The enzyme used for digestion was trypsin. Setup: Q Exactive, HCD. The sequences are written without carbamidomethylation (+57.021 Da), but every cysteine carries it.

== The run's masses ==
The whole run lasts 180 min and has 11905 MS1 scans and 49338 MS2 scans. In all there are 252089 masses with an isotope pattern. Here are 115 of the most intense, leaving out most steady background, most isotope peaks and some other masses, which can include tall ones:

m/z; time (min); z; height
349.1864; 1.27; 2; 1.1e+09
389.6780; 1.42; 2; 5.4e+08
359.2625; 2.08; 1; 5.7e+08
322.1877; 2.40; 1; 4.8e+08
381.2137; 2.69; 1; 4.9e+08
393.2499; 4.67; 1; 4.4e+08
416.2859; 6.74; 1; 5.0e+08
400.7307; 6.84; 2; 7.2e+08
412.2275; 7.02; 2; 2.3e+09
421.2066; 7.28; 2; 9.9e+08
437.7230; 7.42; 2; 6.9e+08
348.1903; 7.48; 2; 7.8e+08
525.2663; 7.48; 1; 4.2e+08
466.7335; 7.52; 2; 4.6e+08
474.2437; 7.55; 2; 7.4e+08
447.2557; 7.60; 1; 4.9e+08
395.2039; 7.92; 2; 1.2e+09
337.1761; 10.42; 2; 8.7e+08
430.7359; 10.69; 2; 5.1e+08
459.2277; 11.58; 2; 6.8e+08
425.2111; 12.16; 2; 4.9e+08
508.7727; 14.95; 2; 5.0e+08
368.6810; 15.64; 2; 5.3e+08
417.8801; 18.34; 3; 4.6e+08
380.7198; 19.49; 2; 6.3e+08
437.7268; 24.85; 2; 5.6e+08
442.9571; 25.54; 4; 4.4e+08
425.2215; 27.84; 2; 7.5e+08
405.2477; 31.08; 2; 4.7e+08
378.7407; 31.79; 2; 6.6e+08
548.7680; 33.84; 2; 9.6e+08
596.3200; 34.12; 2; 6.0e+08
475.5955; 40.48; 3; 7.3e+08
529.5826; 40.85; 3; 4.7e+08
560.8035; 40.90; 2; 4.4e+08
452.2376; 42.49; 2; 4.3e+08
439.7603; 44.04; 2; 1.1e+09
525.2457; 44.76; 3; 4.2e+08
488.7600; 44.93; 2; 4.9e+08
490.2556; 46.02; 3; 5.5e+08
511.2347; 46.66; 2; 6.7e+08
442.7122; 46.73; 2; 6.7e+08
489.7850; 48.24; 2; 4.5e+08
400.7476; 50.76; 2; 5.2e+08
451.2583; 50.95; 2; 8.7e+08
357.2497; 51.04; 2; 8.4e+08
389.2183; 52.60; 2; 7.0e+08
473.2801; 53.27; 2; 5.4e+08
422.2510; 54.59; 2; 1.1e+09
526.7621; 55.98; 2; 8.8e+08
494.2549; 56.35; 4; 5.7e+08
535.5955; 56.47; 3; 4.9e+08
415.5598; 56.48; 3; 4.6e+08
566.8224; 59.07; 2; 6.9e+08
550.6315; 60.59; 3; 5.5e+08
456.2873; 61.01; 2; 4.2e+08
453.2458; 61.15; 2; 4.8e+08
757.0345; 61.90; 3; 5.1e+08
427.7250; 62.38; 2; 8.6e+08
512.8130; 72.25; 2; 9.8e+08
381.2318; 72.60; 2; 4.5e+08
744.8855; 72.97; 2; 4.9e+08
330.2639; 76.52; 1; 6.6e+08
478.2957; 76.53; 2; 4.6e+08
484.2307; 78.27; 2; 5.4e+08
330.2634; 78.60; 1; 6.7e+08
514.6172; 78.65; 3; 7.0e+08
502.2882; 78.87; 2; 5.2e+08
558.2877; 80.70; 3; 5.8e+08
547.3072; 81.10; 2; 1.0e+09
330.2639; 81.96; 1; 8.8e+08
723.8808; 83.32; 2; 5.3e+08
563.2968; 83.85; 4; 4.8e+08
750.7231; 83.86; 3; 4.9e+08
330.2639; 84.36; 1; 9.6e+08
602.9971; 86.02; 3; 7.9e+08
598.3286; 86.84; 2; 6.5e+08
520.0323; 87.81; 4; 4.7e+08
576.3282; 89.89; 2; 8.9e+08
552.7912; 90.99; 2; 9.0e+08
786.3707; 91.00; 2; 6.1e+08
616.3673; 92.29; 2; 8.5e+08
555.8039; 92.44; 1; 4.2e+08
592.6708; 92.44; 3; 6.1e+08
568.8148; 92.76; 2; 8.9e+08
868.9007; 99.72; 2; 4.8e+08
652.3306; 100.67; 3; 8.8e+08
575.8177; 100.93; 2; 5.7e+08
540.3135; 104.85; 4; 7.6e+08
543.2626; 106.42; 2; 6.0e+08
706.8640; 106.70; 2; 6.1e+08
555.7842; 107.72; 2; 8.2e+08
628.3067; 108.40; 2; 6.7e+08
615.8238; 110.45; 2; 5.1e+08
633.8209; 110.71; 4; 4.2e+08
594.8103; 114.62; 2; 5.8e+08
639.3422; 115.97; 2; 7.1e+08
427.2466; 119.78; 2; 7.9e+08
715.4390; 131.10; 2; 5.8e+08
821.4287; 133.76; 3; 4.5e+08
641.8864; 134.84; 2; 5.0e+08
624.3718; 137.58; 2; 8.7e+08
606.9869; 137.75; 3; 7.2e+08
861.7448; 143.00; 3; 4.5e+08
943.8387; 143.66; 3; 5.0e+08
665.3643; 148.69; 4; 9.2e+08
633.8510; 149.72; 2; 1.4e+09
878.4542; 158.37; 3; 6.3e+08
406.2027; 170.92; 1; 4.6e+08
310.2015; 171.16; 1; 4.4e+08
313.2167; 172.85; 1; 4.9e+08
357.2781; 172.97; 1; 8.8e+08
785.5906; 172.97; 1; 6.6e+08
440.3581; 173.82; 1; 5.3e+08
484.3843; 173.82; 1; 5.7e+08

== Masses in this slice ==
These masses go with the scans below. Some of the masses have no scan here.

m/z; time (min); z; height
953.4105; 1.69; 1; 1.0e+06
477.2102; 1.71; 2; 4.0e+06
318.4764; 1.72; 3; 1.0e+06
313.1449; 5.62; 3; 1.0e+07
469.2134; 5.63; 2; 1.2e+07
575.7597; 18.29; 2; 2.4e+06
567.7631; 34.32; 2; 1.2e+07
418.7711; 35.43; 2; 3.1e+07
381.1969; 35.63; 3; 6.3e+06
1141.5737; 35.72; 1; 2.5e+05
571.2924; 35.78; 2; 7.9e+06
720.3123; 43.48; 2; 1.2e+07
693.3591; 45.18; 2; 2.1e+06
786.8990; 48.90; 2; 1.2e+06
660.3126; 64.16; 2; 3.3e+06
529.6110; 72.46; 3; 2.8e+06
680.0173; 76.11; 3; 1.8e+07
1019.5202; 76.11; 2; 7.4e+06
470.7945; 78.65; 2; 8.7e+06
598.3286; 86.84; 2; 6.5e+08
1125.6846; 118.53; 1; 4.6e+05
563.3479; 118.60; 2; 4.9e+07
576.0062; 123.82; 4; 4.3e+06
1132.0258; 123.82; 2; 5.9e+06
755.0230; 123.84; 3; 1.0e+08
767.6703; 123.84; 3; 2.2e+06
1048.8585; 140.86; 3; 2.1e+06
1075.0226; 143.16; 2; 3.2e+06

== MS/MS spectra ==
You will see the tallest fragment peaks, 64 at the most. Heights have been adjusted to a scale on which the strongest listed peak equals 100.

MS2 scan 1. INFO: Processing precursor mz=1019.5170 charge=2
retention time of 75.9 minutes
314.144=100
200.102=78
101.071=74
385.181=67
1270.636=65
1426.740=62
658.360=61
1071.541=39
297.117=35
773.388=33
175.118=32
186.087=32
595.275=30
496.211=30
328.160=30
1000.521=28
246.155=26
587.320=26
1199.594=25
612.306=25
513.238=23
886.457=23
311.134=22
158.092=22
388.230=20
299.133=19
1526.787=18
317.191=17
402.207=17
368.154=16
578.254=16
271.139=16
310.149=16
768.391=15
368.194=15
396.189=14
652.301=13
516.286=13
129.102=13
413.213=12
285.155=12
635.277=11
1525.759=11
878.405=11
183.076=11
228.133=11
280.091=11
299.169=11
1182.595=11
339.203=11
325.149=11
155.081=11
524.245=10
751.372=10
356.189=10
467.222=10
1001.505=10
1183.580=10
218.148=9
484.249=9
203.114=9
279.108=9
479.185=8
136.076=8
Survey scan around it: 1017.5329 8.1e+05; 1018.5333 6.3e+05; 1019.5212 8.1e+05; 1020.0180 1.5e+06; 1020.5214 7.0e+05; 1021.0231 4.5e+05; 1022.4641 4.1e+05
Plausible peptides: {"NAQAQVGVAQANIDAAQAAAR": "99%"}
What each peak is: 175.118 = y1, 246.155 = y2, 317.191 = y3, 388.230 = y4, 516.286 = y5, 587.320 = y6, 658.360 = y7, 773.388 = y8, 886.457 = y9, 1000.521 = y10, 1071.541 = y11, 1199.594 = y12, 1270.636 = y13, 1426.740 = y15, 186.087 = b2, 314.144 = b3, 385.181 = b4, 513.238 = b5, 612.306 = b6, 768.391 = b8, 1182.595 = y12-17, 297.117 = b3-17, 368.154 = b4-17, 496.211 = b5-17, 595.275 = b6-17, 652.301 = b7-17, 751.372 = b8-17, 158.092 = a2, 200.102 = internal AQ, 228.133 = internal QV, 271.139 = internal AQA, 285.155 = internal QVG, 299.169 = internal AQV, 328.160 = internal QAQ, 356.189 = internal AQVG, 101.071 = imm Q

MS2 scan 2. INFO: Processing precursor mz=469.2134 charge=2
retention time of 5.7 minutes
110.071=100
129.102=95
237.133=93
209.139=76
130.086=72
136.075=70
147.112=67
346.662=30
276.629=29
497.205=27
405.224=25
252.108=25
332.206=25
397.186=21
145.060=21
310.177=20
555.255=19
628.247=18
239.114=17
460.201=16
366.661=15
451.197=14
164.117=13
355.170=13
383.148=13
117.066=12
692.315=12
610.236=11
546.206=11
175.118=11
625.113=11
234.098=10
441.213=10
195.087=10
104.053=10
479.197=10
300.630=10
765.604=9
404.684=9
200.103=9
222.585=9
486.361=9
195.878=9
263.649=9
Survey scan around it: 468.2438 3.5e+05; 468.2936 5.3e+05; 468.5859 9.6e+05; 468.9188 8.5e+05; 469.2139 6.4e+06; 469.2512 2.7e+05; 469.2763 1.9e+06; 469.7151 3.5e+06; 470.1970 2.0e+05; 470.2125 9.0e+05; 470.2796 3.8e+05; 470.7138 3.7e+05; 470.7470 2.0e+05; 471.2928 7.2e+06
Plausible peptides: {"SGTHNMYK": "99%"}
What each peak is: 147.112 = y1, 310.177 = y2, 441.213 = y3, 555.255 = y4, 692.315 = y5, 346.662 = y5^2, 397.186 = y6^2, 145.060 = b2, 497.205 = b5, 628.247 = b6, 129.102 = y1-18, 130.086 = y1-17, 479.197 = b5-18, 610.236 = b6-18, 117.066 = a2, 460.201 = precursor-18^2, 239.114 = internal TH, 252.108 = internal HN, 383.148 = internal HNM, 546.206 = internal HNMY, 104.053 = imm M, 110.071 = imm H, 136.075 = imm Y

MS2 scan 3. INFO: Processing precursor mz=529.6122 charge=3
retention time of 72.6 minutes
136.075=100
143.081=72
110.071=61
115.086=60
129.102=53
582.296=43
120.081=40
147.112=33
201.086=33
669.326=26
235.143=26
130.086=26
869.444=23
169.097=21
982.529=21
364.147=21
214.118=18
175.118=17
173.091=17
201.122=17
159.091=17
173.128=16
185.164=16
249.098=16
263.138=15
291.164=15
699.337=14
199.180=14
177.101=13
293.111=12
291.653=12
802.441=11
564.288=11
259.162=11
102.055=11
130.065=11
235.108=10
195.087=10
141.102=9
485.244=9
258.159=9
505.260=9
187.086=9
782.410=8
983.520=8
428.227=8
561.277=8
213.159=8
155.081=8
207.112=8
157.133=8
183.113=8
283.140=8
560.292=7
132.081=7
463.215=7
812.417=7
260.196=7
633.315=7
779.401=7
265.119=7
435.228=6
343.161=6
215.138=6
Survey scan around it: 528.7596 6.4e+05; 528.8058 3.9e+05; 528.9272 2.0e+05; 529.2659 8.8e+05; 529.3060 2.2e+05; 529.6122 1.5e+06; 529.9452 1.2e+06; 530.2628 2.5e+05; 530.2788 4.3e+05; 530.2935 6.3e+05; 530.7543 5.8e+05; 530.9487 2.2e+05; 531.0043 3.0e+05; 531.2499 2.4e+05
Plausible peptides: {"AAAEYVLSLSPGHGSK": "99%"}
What each peak is: 147.112 = y1, 291.164 = y3, 428.227 = y4, 485.244 = y5, 582.296 = y6, 291.653 = y6^2, 669.326 = y7, 782.410 = y8, 869.444 = y9, 435.228 = y9^2, 982.529 = y10, 143.081 = b2, 214.118 = b3, 343.161 = b4, 129.102 = y1-18, 130.086 = y1-17, 564.288 = y6-18, 283.140 = y6-17^2, 115.086 = a2, 155.081 = internal PG, 173.091 = internal AE-28, 173.128 = internal LS-28, 183.113 = internal LS-18, 185.164 = internal VL-28, 195.087 = internal GH, 201.086 = internal AE, 201.122 = internal LS, 213.159 = internal VL, 235.143 = internal YV-28, 263.138 = internal YV, 265.119 = internal EY-28, 293.111 = internal EY, 364.147 = internal AEY, 463.215 = internal AEYV, 505.260 = internal EYVL, 102.055 = imm E, 110.071 = imm H, 136.075 = imm Y

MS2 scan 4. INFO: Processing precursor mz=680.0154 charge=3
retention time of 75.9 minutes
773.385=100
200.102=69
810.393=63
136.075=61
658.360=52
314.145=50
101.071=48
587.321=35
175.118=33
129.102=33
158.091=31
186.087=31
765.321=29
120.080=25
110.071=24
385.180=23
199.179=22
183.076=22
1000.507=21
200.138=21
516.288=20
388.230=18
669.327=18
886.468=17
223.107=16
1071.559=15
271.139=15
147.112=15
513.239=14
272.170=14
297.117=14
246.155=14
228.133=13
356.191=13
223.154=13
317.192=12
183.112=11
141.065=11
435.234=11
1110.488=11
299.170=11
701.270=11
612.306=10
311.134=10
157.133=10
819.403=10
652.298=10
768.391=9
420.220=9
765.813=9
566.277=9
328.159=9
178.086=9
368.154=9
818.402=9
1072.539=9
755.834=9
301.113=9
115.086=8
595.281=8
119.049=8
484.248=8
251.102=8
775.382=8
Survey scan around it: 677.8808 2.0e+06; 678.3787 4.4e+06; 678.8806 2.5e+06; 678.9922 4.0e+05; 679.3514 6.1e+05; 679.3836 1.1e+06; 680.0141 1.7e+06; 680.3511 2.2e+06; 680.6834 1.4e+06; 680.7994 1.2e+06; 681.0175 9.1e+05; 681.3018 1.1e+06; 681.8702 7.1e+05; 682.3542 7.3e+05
The same neutral mass as scan 1, in a different charge state and at about the same time. Recurring here: that scan's y4, y5, y6, y7, y8, y9, y10 and y11.
Plausible peptides: {"NAQAQVGVAQANIDAAQAAAR": "99%"}
What each peak is: 175.118 = y1, 246.155 = y2, 317.192 = y3, 388.230 = y4, 516.288 = y5, 587.321 = y6, 658.360 = y7, 773.385 = y8, 886.468 = y9, 1000.507 = y10, 1071.559 = y11, 186.087 = b2, 314.145 = b3, 385.180 = b4, 513.239 = b5, 612.306 = b6, 669.327 = b7, 768.391 = b8, 297.117 = b3-17, 368.154 = b4-17, 595.281 = b6-17, 652.298 = b7-17, 158.091 = a2, 200.102 = internal AQ, 200.138 = internal QV-28, 228.133 = internal QV, 271.139 = internal AQA, 299.170 = internal AQV, 328.159 = internal QAQ, 356.191 = internal AQVG, 101.071 = imm Q

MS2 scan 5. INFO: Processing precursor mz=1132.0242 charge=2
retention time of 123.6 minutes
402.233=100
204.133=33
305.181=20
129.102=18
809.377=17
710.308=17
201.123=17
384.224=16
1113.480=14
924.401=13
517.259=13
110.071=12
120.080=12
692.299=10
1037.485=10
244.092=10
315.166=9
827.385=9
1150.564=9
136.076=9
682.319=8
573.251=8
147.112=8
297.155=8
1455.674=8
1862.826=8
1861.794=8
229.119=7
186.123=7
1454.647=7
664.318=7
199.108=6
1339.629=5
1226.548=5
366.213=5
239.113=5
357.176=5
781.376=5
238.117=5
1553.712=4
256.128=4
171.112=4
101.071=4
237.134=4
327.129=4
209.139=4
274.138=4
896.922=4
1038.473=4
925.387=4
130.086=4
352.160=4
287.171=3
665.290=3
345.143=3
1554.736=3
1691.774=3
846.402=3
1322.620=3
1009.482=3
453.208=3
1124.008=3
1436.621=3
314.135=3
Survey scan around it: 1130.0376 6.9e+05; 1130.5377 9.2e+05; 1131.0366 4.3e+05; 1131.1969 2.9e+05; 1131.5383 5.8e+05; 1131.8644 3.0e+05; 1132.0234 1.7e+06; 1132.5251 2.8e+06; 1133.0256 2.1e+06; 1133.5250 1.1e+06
Plausible peptides: {"DIQDTHVDLLGNDYFDPTGK": "99%"}
What each peak is: 147.112 = y1, 204.133 = y2, 305.181 = y3, 402.233 = y4, 517.259 = y5, 664.318 = y6, 827.385 = y7, 1113.480 = y10, 1226.548 = y11, 1339.629 = y12, 229.119 = b2, 357.176 = b3, 573.251 = b5, 710.308 = b6, 809.377 = b7, 924.401 = b8, 1037.485 = b9, 1150.564 = b10, 1861.794 = b16, 129.102 = y1-18, 130.086 = y1-17, 186.123 = y2-18, 287.171 = y3-18, 384.224 = y4-18, 925.387 = y8-17, 1322.620 = y12-17, 692.299 = b6-18, 201.123 = a2, 781.376 = a7, 171.112 = internal LG, 199.108 = internal PT, 209.139 = internal HV-28, 237.134 = internal HV, 238.117 = internal PTG-18, 239.113 = internal TH, 244.092 = internal QD, 256.128 = internal PTG, 314.135 = internal DPT, 352.160 = internal HVD, 453.208 = internal DTHV, 101.071 = imm Q, 110.071 = imm H, 120.080 = imm F, 136.076 = imm Y

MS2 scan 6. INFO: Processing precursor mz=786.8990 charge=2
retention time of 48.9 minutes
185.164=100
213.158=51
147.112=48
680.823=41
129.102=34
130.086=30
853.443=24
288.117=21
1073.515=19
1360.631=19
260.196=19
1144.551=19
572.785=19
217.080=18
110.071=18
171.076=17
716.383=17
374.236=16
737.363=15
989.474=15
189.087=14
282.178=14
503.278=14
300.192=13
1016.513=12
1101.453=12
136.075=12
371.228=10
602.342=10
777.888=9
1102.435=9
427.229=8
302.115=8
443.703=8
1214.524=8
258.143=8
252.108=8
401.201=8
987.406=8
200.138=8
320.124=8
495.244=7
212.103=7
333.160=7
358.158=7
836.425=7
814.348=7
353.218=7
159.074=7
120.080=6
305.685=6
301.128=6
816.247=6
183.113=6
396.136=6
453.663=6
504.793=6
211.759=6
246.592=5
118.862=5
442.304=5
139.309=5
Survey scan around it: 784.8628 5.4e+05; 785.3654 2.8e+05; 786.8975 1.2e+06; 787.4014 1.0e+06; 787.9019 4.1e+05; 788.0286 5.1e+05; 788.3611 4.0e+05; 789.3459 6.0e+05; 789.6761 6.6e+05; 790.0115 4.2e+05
Plausible peptides: {"VLSEAGYHNVENIK": "99%"}
What each peak is: 147.112 = y1, 260.196 = y2, 374.236 = y3, 503.278 = y4, 602.342 = y5, 716.383 = y6, 853.443 = y7, 427.229 = y7^2, 1016.513 = y8, 1073.515 = y9, 1144.551 = y10, 572.785 = y10^2, 1360.631 = y12, 680.823 = y12^2, 737.363 = y13^2, 213.158 = b2, 300.192 = b3, 129.102 = y1-18, 130.086 = y1-17, 836.425 = y7-17, 282.178 = b3-18, 185.164 = a2, 777.888 = precursor-18^2, 189.087 = internal SE-28, 217.080 = internal SE, 252.108 = internal HN, 288.117 = internal SEA, 301.128 = internal YH, 401.201 = internal LSEA, 110.071 = imm H, 136.075 = imm Y

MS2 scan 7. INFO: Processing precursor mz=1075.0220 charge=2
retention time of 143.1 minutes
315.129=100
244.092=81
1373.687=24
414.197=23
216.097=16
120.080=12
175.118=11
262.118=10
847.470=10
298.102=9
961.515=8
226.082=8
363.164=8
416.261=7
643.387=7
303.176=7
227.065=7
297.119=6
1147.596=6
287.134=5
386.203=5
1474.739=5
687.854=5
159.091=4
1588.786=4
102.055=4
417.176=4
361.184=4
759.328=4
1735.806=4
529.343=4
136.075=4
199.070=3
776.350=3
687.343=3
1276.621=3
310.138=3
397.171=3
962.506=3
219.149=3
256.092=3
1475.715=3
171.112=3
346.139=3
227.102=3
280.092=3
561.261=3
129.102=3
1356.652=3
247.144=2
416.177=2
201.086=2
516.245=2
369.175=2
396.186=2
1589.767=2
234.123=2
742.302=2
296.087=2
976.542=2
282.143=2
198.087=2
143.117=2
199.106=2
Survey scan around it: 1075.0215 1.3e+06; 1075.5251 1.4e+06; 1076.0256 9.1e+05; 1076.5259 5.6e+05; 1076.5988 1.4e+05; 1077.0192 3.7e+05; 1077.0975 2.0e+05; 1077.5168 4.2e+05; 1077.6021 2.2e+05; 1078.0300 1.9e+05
Plausible peptides: unassigned

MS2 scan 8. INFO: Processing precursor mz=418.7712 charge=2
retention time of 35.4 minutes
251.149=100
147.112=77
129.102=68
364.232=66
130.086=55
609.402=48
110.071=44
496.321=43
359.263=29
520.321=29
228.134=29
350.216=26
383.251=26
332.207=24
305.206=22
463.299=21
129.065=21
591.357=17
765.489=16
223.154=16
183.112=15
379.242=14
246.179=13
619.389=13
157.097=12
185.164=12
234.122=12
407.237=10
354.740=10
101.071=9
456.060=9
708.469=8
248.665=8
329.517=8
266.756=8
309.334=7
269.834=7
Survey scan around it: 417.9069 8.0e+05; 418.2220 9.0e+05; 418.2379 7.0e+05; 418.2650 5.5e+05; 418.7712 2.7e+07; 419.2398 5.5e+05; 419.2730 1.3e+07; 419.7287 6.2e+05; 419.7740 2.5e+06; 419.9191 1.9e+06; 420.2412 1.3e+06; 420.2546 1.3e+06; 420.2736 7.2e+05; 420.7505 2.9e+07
Plausible peptides: {"AGVIHLVK": "99%"}
What each peak is: 147.112 = y1, 246.179 = y2, 359.263 = y3, 496.321 = y4, 248.665 = y4^2, 609.402 = y5, 305.206 = y5^2, 708.469 = y6, 354.740 = y6^2, 765.489 = y7, 383.251 = y7^2, 129.065 = b2, 228.134 = b3, 591.357 = b6, 129.102 = y1-18, 130.086 = y1-17, 101.071 = a2, 157.097 = internal GV, 223.154 = internal IH-28, 251.149 = internal IH, 350.216 = internal VIH, 364.232 = internal IHL, 407.237 = internal GVIH, 463.299 = internal VIHL, 110.071 = imm H

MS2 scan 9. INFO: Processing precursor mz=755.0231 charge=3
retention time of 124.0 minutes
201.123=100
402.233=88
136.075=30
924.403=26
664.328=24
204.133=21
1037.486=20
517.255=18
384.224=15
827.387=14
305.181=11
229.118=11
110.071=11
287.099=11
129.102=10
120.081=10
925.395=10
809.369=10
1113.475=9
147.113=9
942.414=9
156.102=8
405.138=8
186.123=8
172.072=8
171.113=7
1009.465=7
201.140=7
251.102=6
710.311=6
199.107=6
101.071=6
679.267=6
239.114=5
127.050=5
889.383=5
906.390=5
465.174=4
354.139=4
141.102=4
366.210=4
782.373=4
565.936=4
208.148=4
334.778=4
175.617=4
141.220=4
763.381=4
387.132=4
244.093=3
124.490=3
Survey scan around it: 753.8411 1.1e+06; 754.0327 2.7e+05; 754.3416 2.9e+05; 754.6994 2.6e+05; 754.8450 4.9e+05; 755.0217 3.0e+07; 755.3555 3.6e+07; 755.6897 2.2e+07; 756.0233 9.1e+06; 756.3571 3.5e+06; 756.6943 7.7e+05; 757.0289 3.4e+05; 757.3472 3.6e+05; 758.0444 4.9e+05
Same neutral mass as scan 5, at another charge and at about the same time. Recurring here: that scan's y1, y2, y3, y4, y5, y6, y7 and y10.
Plausible peptides: {"DIQDTHVDLLGNDYFDPTGK": "99%"}
What each peak is: 147.113 = y1, 204.133 = y2, 305.181 = y3, 402.233 = y4, 517.255 = y5, 664.328 = y6, 827.387 = y7, 942.414 = y8, 1113.475 = y10, 229.118 = b2, 710.311 = b6, 809.369 = b7, 924.403 = b8, 1037.486 = b9, 129.102 = y1-18, 186.123 = y2-18, 384.224 = y4-18, 925.395 = y8-17, 1009.465 = y18-17^2, 906.390 = b8-18, 201.123 = a2, 171.113 = internal LG, 172.072 = internal GN, 199.107 = internal PT, 239.114 = internal TH, 244.093 = internal QD, 287.099 = internal GND, 354.139 = internal DTH, 101.071 = imm Q, 110.071 = imm H, 120.081 = imm F, 136.075 = imm Y

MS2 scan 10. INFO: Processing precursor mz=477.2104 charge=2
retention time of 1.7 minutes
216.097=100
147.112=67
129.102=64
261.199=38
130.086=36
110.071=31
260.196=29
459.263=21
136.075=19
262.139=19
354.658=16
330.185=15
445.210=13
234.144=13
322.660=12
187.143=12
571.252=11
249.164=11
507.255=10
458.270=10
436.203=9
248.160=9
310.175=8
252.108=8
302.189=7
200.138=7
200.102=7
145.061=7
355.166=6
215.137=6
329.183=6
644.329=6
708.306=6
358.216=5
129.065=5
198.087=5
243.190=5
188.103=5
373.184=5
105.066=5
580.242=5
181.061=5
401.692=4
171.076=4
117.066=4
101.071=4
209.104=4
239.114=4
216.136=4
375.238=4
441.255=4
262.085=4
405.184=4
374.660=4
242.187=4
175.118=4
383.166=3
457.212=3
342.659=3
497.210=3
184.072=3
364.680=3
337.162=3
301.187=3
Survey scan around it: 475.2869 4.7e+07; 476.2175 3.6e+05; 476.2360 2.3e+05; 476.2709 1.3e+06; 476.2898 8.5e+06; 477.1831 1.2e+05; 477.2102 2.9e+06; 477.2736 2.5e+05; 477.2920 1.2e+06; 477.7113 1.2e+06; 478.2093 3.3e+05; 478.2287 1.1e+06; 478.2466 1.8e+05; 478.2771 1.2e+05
Against scan 2, this peptide measures about 15.99 Da heavier. Shared peaks include that scan's b2, b5, y1 and y2. Moved by the same mass, divided by the ion's charge: scan 2's y3 to 457.212, y4 to 571.252, y5 to 708.306, y5^2 to 354.658, y6^2 to 405.184.
Plausible peptides: {"SGTHNM(ox)YK": "99%"}
What each peak is: 147.112 = y1, 310.175 = y2, 457.212 = y3, 571.252 = y4, 708.306 = y5, 354.658 = y5^2, 405.184 = y6^2, 145.061 = b2, 383.166 = b4, 497.210 = b5, 129.102 = y1-18, 130.086 = y1-17, 507.255 = y4-64, 322.660 = y5-64^2, 373.184 = y6-64^2, 580.242 = b6-64, 117.066 = a2, 445.210 = precursor-64^2, 110.071 = imm H, 136.075 = imm Y

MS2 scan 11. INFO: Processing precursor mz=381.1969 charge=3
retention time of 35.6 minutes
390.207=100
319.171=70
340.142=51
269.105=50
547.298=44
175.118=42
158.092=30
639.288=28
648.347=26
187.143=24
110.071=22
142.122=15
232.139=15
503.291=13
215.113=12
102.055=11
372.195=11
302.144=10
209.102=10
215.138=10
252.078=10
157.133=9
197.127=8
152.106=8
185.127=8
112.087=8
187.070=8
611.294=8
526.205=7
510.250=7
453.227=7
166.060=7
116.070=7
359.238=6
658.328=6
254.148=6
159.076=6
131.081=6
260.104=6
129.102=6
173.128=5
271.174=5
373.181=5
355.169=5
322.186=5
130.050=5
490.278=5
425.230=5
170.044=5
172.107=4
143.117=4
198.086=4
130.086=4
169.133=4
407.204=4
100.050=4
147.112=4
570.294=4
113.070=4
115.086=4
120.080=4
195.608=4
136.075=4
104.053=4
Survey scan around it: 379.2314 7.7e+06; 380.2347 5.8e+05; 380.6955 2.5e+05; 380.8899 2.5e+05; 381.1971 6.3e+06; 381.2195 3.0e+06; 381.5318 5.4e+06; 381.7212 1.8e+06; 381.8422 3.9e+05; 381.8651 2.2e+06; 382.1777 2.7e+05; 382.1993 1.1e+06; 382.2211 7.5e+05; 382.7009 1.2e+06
Plausible peptides: {"MHAIGEIASGR": "99%"}
What each peak is: 175.118 = y1, 232.139 = y2, 319.171 = y3, 390.207 = y4, 195.608 = y4^2, 503.291 = y5, 269.105 = b2, 340.142 = b3, 453.227 = b4, 510.250 = b5, 639.288 = b6, 158.092 = y1-17, 215.113 = y2-17, 302.144 = y3-17, 372.195 = y4-18, 373.181 = y4-17, 425.230 = a4, 611.294 = a6, 131.081 = internal AS-28, 157.133 = internal AI-28, 159.076 = internal AS, 185.127 = internal AI, 187.070 = internal GE, 209.102 = internal HA, 322.186 = internal HAI, 102.055 = imm E, 104.053 = imm M, 110.071 = imm H, 112.087 = imm R-17

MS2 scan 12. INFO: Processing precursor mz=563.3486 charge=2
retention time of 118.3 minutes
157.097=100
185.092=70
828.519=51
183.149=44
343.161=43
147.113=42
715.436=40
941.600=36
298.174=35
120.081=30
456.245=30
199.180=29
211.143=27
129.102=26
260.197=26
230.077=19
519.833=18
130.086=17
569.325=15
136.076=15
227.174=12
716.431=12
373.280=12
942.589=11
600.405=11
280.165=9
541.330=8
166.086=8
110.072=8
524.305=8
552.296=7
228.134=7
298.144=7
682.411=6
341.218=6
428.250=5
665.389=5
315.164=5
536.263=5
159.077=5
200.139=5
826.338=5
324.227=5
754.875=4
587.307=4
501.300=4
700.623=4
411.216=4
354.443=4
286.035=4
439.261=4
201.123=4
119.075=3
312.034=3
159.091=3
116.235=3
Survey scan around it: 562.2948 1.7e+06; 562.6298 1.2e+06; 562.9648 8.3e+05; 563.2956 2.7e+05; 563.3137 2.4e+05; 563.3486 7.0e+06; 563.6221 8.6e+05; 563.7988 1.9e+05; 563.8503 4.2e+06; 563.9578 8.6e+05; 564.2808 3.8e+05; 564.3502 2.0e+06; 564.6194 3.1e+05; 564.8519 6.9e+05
Plausible peptides: {"SPLLDNLLLK": "99%"}
What each peak is: 147.113 = y1, 260.197 = y2, 373.280 = y3, 600.405 = y5, 715.436 = y6, 828.519 = y7, 941.600 = y8, 519.833 = y9^2, 185.092 = b2, 298.174 = b3, 129.102 = y1-18, 130.086 = y1-17, 280.165 = b3-18, 157.097 = a2, 183.149 = internal PL-28, 199.180 = internal LL-28, 200.139 = internal NL-28, 211.143 = internal PL, 227.174 = internal LL, 228.134 = internal NL, 230.077 = internal DN, 324.227 = internal PLL, 341.218 = internal NLL, 343.161 = internal LDN, 456.245 = internal LLDN

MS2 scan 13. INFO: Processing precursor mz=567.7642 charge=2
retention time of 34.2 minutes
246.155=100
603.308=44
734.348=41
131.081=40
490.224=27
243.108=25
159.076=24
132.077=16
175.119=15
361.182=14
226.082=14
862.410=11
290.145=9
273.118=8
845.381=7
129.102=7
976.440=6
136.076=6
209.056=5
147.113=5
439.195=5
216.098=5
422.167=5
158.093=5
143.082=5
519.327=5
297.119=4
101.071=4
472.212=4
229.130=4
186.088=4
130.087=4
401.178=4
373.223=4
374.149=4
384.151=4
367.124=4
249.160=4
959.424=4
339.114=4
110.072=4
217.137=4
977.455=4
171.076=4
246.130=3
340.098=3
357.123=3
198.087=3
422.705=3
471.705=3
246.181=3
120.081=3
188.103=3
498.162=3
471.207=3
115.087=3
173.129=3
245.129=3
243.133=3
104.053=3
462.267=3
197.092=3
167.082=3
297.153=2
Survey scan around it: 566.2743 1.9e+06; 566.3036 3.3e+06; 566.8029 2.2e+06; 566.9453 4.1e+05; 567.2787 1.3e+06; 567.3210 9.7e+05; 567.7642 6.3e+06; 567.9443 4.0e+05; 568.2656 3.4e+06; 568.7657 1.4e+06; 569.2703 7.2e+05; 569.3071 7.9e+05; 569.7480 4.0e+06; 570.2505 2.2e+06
Plausible peptides: {"SANQMIEDAR": "99%"}
What each peak is: 175.119 = y1, 246.155 = y2, 361.182 = y3, 490.224 = y4, 603.308 = y5, 734.348 = y6, 862.410 = y7, 159.076 = b2, 273.118 = b3, 401.178 = b4, 158.093 = y1-17, 229.130 = y2-17, 472.212 = y4-18, 845.381 = y7-17, 422.705 = y7-18^2, 959.424 = y8-17, 384.151 = b4-17, 131.081 = a2, 186.088 = internal AN, 217.137 = internal MI-28, 243.108 = internal NQ, 243.133 = internal IE, 245.129 = internal MI, 374.149 = internal NQM, 101.071 = imm Q, 104.053 = imm M

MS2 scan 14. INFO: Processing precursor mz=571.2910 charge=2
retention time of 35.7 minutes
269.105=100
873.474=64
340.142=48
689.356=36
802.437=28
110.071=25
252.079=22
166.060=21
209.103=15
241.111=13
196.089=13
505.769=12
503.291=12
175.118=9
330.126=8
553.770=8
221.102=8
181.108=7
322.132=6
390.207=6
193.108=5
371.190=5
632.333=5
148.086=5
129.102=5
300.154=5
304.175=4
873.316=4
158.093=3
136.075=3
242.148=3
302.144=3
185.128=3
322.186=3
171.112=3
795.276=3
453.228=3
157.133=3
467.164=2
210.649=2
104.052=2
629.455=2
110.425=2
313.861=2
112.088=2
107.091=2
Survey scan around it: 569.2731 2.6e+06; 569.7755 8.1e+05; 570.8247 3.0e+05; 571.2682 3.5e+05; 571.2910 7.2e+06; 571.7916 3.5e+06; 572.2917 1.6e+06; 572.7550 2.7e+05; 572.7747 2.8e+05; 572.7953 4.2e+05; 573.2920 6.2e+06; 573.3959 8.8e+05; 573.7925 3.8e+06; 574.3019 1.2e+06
The same neutral mass as scan 11, at another charge and at about the same time. Recurring here: scan 11's b2, b3, b4, y1, y4 and y5.
Plausible peptides: {"MHAIGEIASGR": "99%"}
What each peak is: 175.118 = y1, 390.207 = y4, 503.291 = y5, 632.333 = y6, 689.356 = y7, 802.437 = y8, 873.474 = y9, 505.769 = y10^2, 269.105 = b2, 340.142 = b3, 453.228 = b4, 158.093 = y1-17, 302.144 = y3-17, 322.132 = b3-18, 241.111 = a2, 157.133 = internal AI-28, 171.112 = internal IG, 181.108 = internal HA-28, 185.128 = internal AI, 209.103 = internal HA, 242.148 = internal AIG, 300.154 = internal IGE, 322.186 = internal HAI, 371.190 = internal AIGE, 104.052 = imm M, 110.071 = imm H

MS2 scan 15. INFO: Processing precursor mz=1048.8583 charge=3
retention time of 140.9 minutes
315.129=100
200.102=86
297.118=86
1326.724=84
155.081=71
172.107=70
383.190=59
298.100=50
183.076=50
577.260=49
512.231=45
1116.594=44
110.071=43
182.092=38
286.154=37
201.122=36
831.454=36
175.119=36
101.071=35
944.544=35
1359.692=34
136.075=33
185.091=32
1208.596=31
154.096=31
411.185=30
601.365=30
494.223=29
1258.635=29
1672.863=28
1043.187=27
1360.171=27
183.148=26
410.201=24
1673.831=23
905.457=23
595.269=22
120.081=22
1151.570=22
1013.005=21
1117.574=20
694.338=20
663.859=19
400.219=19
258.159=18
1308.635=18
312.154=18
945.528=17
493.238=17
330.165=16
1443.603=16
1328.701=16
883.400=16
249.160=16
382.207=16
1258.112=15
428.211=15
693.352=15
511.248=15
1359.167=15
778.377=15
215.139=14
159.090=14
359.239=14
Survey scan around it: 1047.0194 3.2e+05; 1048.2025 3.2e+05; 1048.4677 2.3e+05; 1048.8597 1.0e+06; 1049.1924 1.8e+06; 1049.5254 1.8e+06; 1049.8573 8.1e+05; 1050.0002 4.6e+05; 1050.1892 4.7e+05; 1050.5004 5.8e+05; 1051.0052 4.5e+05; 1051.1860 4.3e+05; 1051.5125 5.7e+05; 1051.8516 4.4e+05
Plausible peptides: {"QADLTTVDYINTHGTSTPIGDITELEAIR": "99%"}
What each peak is: 175.119 = y1, 359.239 = y3, 601.365 = y5, 831.454 = y7, 944.544 = y8, 1116.594 = y10, 1326.724 = y12, 663.859 = y12^2, 1672.863 = y16, 905.457 = y17^2, 1013.005 = y19^2, 1208.596 = y22^2, 1308.635 = y24^2, 1359.167 = y25^2, 200.102 = b2, 315.129 = b3, 428.211 = b4, 182.092 = b2-18, 183.076 = b2-17, 297.118 = b3-18, 298.100 = b3-17, 410.201 = b4-18, 411.185 = b4-17, 511.248 = b5-18, 512.231 = b5-17, 101.071 = a1, 172.107 = a2, 400.219 = a4, 1043.187 = precursor-17^3, 201.122 = internal TV, 215.139 = internal LT, 312.154 = internal DLT-18, 330.165 = internal DLT, 383.190 = internal PIGD, 110.071 = imm H, 136.075 = imm Y

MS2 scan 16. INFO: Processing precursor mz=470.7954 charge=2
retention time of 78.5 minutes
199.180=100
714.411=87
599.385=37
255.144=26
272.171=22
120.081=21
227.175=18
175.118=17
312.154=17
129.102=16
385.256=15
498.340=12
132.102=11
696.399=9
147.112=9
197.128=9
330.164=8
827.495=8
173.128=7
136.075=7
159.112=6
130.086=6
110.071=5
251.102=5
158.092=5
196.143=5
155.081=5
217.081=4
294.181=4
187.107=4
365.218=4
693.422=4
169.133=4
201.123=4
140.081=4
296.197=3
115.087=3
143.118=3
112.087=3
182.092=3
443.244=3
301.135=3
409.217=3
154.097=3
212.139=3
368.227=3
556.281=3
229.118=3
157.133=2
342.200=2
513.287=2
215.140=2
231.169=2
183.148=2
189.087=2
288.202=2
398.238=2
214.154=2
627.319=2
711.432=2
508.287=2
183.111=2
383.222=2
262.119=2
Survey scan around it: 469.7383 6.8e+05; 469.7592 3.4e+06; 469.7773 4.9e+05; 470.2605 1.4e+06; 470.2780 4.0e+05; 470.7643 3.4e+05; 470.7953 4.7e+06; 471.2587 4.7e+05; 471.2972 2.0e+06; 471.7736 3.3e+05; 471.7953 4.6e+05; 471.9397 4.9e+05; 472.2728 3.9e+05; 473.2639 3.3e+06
Plausible peptides: {"LIDTIIPR": "99%"}
What each peak is: 175.118 = y1, 272.171 = y2, 385.256 = y3, 498.340 = y4, 599.385 = y5, 714.411 = y6, 827.495 = y7, 227.175 = b2, 342.200 = b3, 443.244 = b4, 158.092 = y1-17, 255.144 = y2-17, 368.227 = y3-17, 696.399 = y6-18, 199.180 = a2, 189.087 = internal DT-28, 197.128 = internal TI-18, 201.123 = internal ID-28, 215.140 = internal TI, 217.081 = internal DT, 229.118 = internal ID, 312.154 = internal IDT-18, 330.164 = internal IDT, 112.087 = imm R-17

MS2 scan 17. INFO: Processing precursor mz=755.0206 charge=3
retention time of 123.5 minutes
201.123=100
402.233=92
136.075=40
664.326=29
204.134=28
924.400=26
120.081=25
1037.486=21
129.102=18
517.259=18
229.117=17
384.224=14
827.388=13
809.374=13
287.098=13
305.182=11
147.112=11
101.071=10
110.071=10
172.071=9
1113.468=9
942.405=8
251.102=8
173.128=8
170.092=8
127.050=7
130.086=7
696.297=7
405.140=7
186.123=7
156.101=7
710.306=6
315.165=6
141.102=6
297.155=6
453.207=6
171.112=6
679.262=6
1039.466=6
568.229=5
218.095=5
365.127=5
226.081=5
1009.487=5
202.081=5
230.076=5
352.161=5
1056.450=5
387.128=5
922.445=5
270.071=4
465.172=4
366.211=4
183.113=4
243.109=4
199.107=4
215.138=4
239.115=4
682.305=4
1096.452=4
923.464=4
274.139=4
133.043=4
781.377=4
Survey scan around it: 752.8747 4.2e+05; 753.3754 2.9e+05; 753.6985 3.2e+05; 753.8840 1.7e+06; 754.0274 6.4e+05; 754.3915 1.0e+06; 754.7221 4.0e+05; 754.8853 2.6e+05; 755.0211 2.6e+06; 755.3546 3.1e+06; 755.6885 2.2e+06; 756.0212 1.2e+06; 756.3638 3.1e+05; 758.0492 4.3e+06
Same neutral mass as scan 5, at another charge and at about the same time. Recurring here: that scan's y1, y2, y3, y4, y5, y6, y7 and y10.
Plausible peptides: {"DIQDTHVDLLGNDYFDPTGK": "99%"}
What each peak is: 147.112 = y1, 204.134 = y2, 305.182 = y3, 402.233 = y4, 517.259 = y5, 664.326 = y6, 827.388 = y7, 942.405 = y8, 1056.450 = y9, 1113.468 = y10, 229.117 = b2, 710.306 = b6, 809.374 = b7, 924.400 = b8, 1037.486 = b9, 129.102 = y1-18, 130.086 = y1-17, 186.123 = y2-18, 384.224 = y4-18, 1096.452 = y10-17, 201.123 = a2, 781.377 = a7, 1009.487 = a9, 171.112 = internal LG, 172.071 = internal GN, 199.107 = internal PT, 202.081 = internal ND-28, 230.076 = internal ND, 239.115 = internal TH, 287.098 = internal GND, 352.161 = internal HVD, 453.207 = internal DTHV, 101.071 = imm Q, 110.071 = imm H, 120.081 = imm F, 136.075 = imm Y

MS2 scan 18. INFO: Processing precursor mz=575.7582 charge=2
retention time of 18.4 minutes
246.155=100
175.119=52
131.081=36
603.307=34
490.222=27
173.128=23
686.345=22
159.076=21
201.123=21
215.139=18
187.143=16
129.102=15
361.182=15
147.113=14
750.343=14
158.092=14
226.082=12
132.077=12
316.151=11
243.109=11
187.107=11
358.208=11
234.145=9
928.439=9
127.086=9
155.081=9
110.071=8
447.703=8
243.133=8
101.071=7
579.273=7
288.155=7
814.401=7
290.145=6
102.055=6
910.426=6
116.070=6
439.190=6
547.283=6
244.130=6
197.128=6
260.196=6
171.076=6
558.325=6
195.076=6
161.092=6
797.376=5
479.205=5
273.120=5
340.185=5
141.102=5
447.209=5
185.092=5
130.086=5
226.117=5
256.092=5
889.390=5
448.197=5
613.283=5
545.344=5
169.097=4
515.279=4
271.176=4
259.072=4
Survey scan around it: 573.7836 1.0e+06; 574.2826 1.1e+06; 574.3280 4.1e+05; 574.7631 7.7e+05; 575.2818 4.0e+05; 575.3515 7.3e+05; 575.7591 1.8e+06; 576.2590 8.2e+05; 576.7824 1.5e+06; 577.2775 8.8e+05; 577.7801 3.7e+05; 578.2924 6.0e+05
Relative to scan 13, the neutral mass is about 15.99 Da heavier. Shared peaks include that scan's b2, b3, y1, y2, y3, y4 and y5. Shifted by that mass: that scan's y6 to 750.343.
Plausible peptides: {"SANQM(ox)IEDAR": "99%"}
What each peak is: 175.119 = y1, 246.155 = y2, 361.182 = y3, 490.222 = y4, 603.307 = y5, 750.343 = y6, 159.076 = b2, 273.120 = b3, 158.092 = y1-17, 686.345 = y6-64, 814.401 = y7-64, 928.439 = y8-64, 256.092 = b3-17, 131.081 = a2, 215.139 = internal IE-28, 243.109 = internal NQ, 243.133 = internal IE, 101.071 = imm Q, 102.055 = imm E

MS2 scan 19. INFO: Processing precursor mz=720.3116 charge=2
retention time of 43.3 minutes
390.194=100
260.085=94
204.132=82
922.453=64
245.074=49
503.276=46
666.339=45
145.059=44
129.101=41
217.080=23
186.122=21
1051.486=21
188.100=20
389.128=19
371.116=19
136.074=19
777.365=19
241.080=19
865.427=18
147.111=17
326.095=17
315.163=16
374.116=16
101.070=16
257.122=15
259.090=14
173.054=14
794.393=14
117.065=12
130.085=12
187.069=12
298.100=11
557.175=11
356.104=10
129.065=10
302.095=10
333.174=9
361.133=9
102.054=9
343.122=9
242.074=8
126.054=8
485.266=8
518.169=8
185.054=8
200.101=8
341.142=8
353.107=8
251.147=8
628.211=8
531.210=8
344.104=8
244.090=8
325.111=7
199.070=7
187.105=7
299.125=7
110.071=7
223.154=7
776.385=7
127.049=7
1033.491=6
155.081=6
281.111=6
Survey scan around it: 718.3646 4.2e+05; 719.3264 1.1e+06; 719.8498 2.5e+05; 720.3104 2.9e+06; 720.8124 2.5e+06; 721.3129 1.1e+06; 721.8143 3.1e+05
Plausible peptides: {"SGDEEGAQYLGEGK": "90%"}
What each peak is: 147.111 = y1, 204.132 = y2, 333.174 = y3, 390.194 = y4, 503.276 = y5, 666.339 = y6, 794.393 = y7, 865.427 = y8, 922.453 = y9, 1051.486 = y10, 145.059 = b2, 260.085 = b3, 389.128 = b4, 518.169 = b5, 129.101 = y1-18, 130.085 = y1-17, 186.122 = y2-18, 187.105 = y2-17, 315.163 = y3-18, 485.266 = y5-18, 776.385 = y7-18, 777.365 = y7-17, 1033.491 = y10-18, 127.049 = b2-18, 242.074 = b3-18, 371.116 = b4-18, 557.175 = b6-18, 628.211 = b7-18, 117.065 = a2, 361.133 = a4, 129.065 = internal GA, 173.054 = internal GD, 187.069 = internal EG, 200.101 = internal AQ, 217.080 = internal DE-28, 241.080 = internal EE-18, 244.090 = internal GEG, 245.074 = internal DE, 257.122 = internal GAQ, 259.090 = internal EE, 302.095 = internal GDE, 356.104 = internal DEE-18, 374.116 = internal DEE, 101.070 = imm Q, 102.054 = imm E, 136.074 = imm Y

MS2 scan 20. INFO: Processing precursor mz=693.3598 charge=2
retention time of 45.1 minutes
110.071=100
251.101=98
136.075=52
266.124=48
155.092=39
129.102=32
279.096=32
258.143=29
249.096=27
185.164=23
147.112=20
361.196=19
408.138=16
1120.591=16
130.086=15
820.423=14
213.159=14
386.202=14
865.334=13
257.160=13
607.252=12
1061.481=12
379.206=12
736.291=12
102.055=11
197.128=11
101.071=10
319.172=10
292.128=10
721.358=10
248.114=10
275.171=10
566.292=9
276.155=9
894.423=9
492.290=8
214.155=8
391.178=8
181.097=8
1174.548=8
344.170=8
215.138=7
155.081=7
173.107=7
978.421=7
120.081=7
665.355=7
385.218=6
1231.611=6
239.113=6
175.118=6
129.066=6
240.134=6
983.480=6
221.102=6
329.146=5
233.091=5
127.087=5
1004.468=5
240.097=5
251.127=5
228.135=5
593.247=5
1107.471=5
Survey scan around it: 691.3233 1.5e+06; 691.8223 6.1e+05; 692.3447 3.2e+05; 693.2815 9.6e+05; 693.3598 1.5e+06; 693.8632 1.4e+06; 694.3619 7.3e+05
Plausible peptides: {"HQLINDVYQQK": "99%"}
What each peak is: 147.112 = y1, 275.171 = y2, 566.292 = y4, 665.355 = y5, 894.423 = y7, 1120.591 = y9, 266.124 = b2, 379.206 = b3, 492.290 = b4, 721.358 = b6, 820.423 = b7, 983.480 = b8, 129.102 = y1-18, 130.086 = y1-17, 257.160 = y2-18, 258.143 = y2-17, 385.218 = y3-18, 386.202 = y3-17, 1231.611 = y10-17, 248.114 = b2-18, 249.096 = b2-17, 361.196 = b3-18, 228.135 = internal IN, 292.128 = internal YQ, 329.146 = internal NDV, 101.071 = imm Q, 110.071 = imm H, 136.075 = imm Y

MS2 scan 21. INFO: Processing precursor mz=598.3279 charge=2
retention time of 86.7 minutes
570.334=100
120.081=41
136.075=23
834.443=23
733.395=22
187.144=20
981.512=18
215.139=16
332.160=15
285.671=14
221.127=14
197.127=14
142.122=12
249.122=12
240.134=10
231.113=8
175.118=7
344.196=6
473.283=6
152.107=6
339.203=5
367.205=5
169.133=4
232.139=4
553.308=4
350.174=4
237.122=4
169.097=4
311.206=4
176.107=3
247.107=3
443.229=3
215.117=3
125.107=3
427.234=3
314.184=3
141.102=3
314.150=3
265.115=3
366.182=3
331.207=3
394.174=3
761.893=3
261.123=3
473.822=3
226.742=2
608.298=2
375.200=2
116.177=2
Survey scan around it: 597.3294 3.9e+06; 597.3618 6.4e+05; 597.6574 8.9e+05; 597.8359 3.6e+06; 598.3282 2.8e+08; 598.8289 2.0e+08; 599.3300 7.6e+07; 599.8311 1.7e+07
Plausible peptides: {"LTFTYPAAVGR": "99%"}
What each peak is: 175.118 = y1, 232.139 = y2, 331.207 = y3, 473.283 = y5, 570.334 = y6, 285.671 = y6^2, 733.395 = y7, 367.205 = y7^2, 834.443 = y8, 981.512 = y9, 215.139 = b2, 314.184 = y3-17, 553.308 = y6-17, 197.127 = b2-18, 344.196 = b3-18, 187.144 = a2, 141.102 = internal PA-28, 169.097 = internal PA, 221.127 = internal TF-28, 231.113 = internal TF-18, 237.122 = internal TY-28, 240.134 = internal PAA, 247.107 = internal TY-18, 249.122 = internal TF, 261.123 = internal YP, 265.115 = internal TY, 332.160 = internal YPA, 339.203 = internal PAAV, 120.081 = imm F, 136.075 = imm Y

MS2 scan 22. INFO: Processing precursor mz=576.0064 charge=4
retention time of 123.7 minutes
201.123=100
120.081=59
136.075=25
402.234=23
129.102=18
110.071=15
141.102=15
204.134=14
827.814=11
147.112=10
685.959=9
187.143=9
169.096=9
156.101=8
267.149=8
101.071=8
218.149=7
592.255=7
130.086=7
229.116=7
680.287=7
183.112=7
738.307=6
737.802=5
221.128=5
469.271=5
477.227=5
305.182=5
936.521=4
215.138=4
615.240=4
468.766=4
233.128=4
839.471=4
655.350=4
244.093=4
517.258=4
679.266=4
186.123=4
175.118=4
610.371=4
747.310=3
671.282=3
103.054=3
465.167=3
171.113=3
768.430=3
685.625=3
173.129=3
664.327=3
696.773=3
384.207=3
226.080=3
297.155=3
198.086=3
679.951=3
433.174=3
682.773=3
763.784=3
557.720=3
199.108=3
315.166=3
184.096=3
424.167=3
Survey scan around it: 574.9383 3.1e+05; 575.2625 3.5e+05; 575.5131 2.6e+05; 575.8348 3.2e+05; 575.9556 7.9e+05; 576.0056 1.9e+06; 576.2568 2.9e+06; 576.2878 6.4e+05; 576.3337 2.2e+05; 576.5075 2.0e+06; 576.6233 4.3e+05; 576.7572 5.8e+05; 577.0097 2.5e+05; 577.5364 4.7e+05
Against scan 9, the neutral mass is about 37.95 Da heavier. Shared peaks include scan 9's b2, y1, y2, y3, y4, y5 and y6.
Plausible peptides: {"DIQDTHVDLLGNDYFDPTGK + a calcium ion in place of two protons (+37.947 Da) (site open)": "90%"}
What each peak is: 147.112 = y1, 204.134 = y2, 305.182 = y3, 402.234 = y4, 517.258 = y5, 664.327 = y6, 229.116 = b2, 424.167 = b7^2, 680.287 = b12^2, 737.802 = b13^2, 129.102 = y1-18, 130.086 = y1-17, 186.123 = y2-18, 671.282 = b12-18^2, 201.123 = a2, 171.113 = internal LG, 199.108 = internal PT, 101.071 = imm Q, 110.071 = imm H, 120.081 = imm F, 136.075 = imm Y, 738.307 = b13^2 isotope

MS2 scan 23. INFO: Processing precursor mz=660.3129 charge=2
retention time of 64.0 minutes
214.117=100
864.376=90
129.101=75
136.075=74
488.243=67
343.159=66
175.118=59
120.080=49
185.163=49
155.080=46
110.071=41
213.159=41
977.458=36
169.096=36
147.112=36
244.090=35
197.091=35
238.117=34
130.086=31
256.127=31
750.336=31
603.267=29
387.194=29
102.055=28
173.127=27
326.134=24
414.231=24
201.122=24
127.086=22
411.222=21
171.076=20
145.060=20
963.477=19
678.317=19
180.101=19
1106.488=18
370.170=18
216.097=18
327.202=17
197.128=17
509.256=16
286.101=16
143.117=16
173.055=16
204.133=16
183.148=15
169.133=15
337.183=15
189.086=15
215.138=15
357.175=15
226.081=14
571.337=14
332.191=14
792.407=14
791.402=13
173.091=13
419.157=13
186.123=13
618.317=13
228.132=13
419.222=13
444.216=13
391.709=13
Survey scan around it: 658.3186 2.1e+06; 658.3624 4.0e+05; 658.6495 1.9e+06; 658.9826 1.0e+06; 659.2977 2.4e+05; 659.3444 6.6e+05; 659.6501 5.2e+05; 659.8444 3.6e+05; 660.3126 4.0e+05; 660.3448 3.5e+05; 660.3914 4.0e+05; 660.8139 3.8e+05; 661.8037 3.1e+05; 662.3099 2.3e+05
Plausible peptides: {"VNEINFDTPDR": "99%"}
What each peak is: 175.118 = y1, 387.194 = y3, 488.243 = y4, 603.267 = y5, 750.336 = y6, 864.376 = y7, 977.458 = y8, 1106.488 = y9, 214.117 = b2, 343.159 = b3, 370.170 = y3-17, 197.091 = b2-17, 326.134 = b3-17, 186.123 = a2, 357.175 = internal NEI, 102.055 = imm E, 120.080 = imm F

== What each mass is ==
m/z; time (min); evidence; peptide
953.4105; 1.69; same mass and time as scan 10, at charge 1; SGTHNM(ox)YK
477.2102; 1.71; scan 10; SGTHNM(ox)YK
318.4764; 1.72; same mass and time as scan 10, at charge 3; SGTHNM(ox)YK
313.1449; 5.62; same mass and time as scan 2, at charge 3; SGTHNMYK
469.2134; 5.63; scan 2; SGTHNMYK
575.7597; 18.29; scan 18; SANQM(ox)IEDAR
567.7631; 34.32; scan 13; SANQMIEDAR
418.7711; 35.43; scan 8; AGVIHLVK
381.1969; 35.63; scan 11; MHAIGEIASGR
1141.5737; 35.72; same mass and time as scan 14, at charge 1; MHAIGEIASGR
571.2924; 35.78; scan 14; MHAIGEIASGR
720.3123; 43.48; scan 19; SGDEEGAQYLGEGK
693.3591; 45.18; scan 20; HQLINDVYQQK
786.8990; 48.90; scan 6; VLSEAGYHNVENIK
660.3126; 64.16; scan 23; VNEINFDTPDR
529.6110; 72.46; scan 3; AAAEYVLSLSPGHGSK
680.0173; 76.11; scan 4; NAQAQVGVAQANIDAAQAAAR
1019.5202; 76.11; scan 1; NAQAQVGVAQANIDAAQAAAR
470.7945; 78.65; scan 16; LIDTIIPR
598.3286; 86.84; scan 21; LTFTYPAAVGR
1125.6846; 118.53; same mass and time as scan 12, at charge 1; SPLLDNLLLK
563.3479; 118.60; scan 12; SPLLDNLLLK
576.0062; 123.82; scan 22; DIQDTHVDLLGNDYFDPTGK with a calcium ion in place of two protons (+37.947 Da) (unlocalised)
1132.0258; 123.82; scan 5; DIQDTHVDLLGNDYFDPTGK
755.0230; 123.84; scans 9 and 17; DIQDTHVDLLGNDYFDPTGK
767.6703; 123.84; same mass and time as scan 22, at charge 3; DIQDTHVDLLGNDYFDPTGK plus a calcium ion in place of two protons (+37.947 Da), site not determined
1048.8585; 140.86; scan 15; QADLTTVDYINTHGTSTPIGDITELEAIR
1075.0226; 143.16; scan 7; no label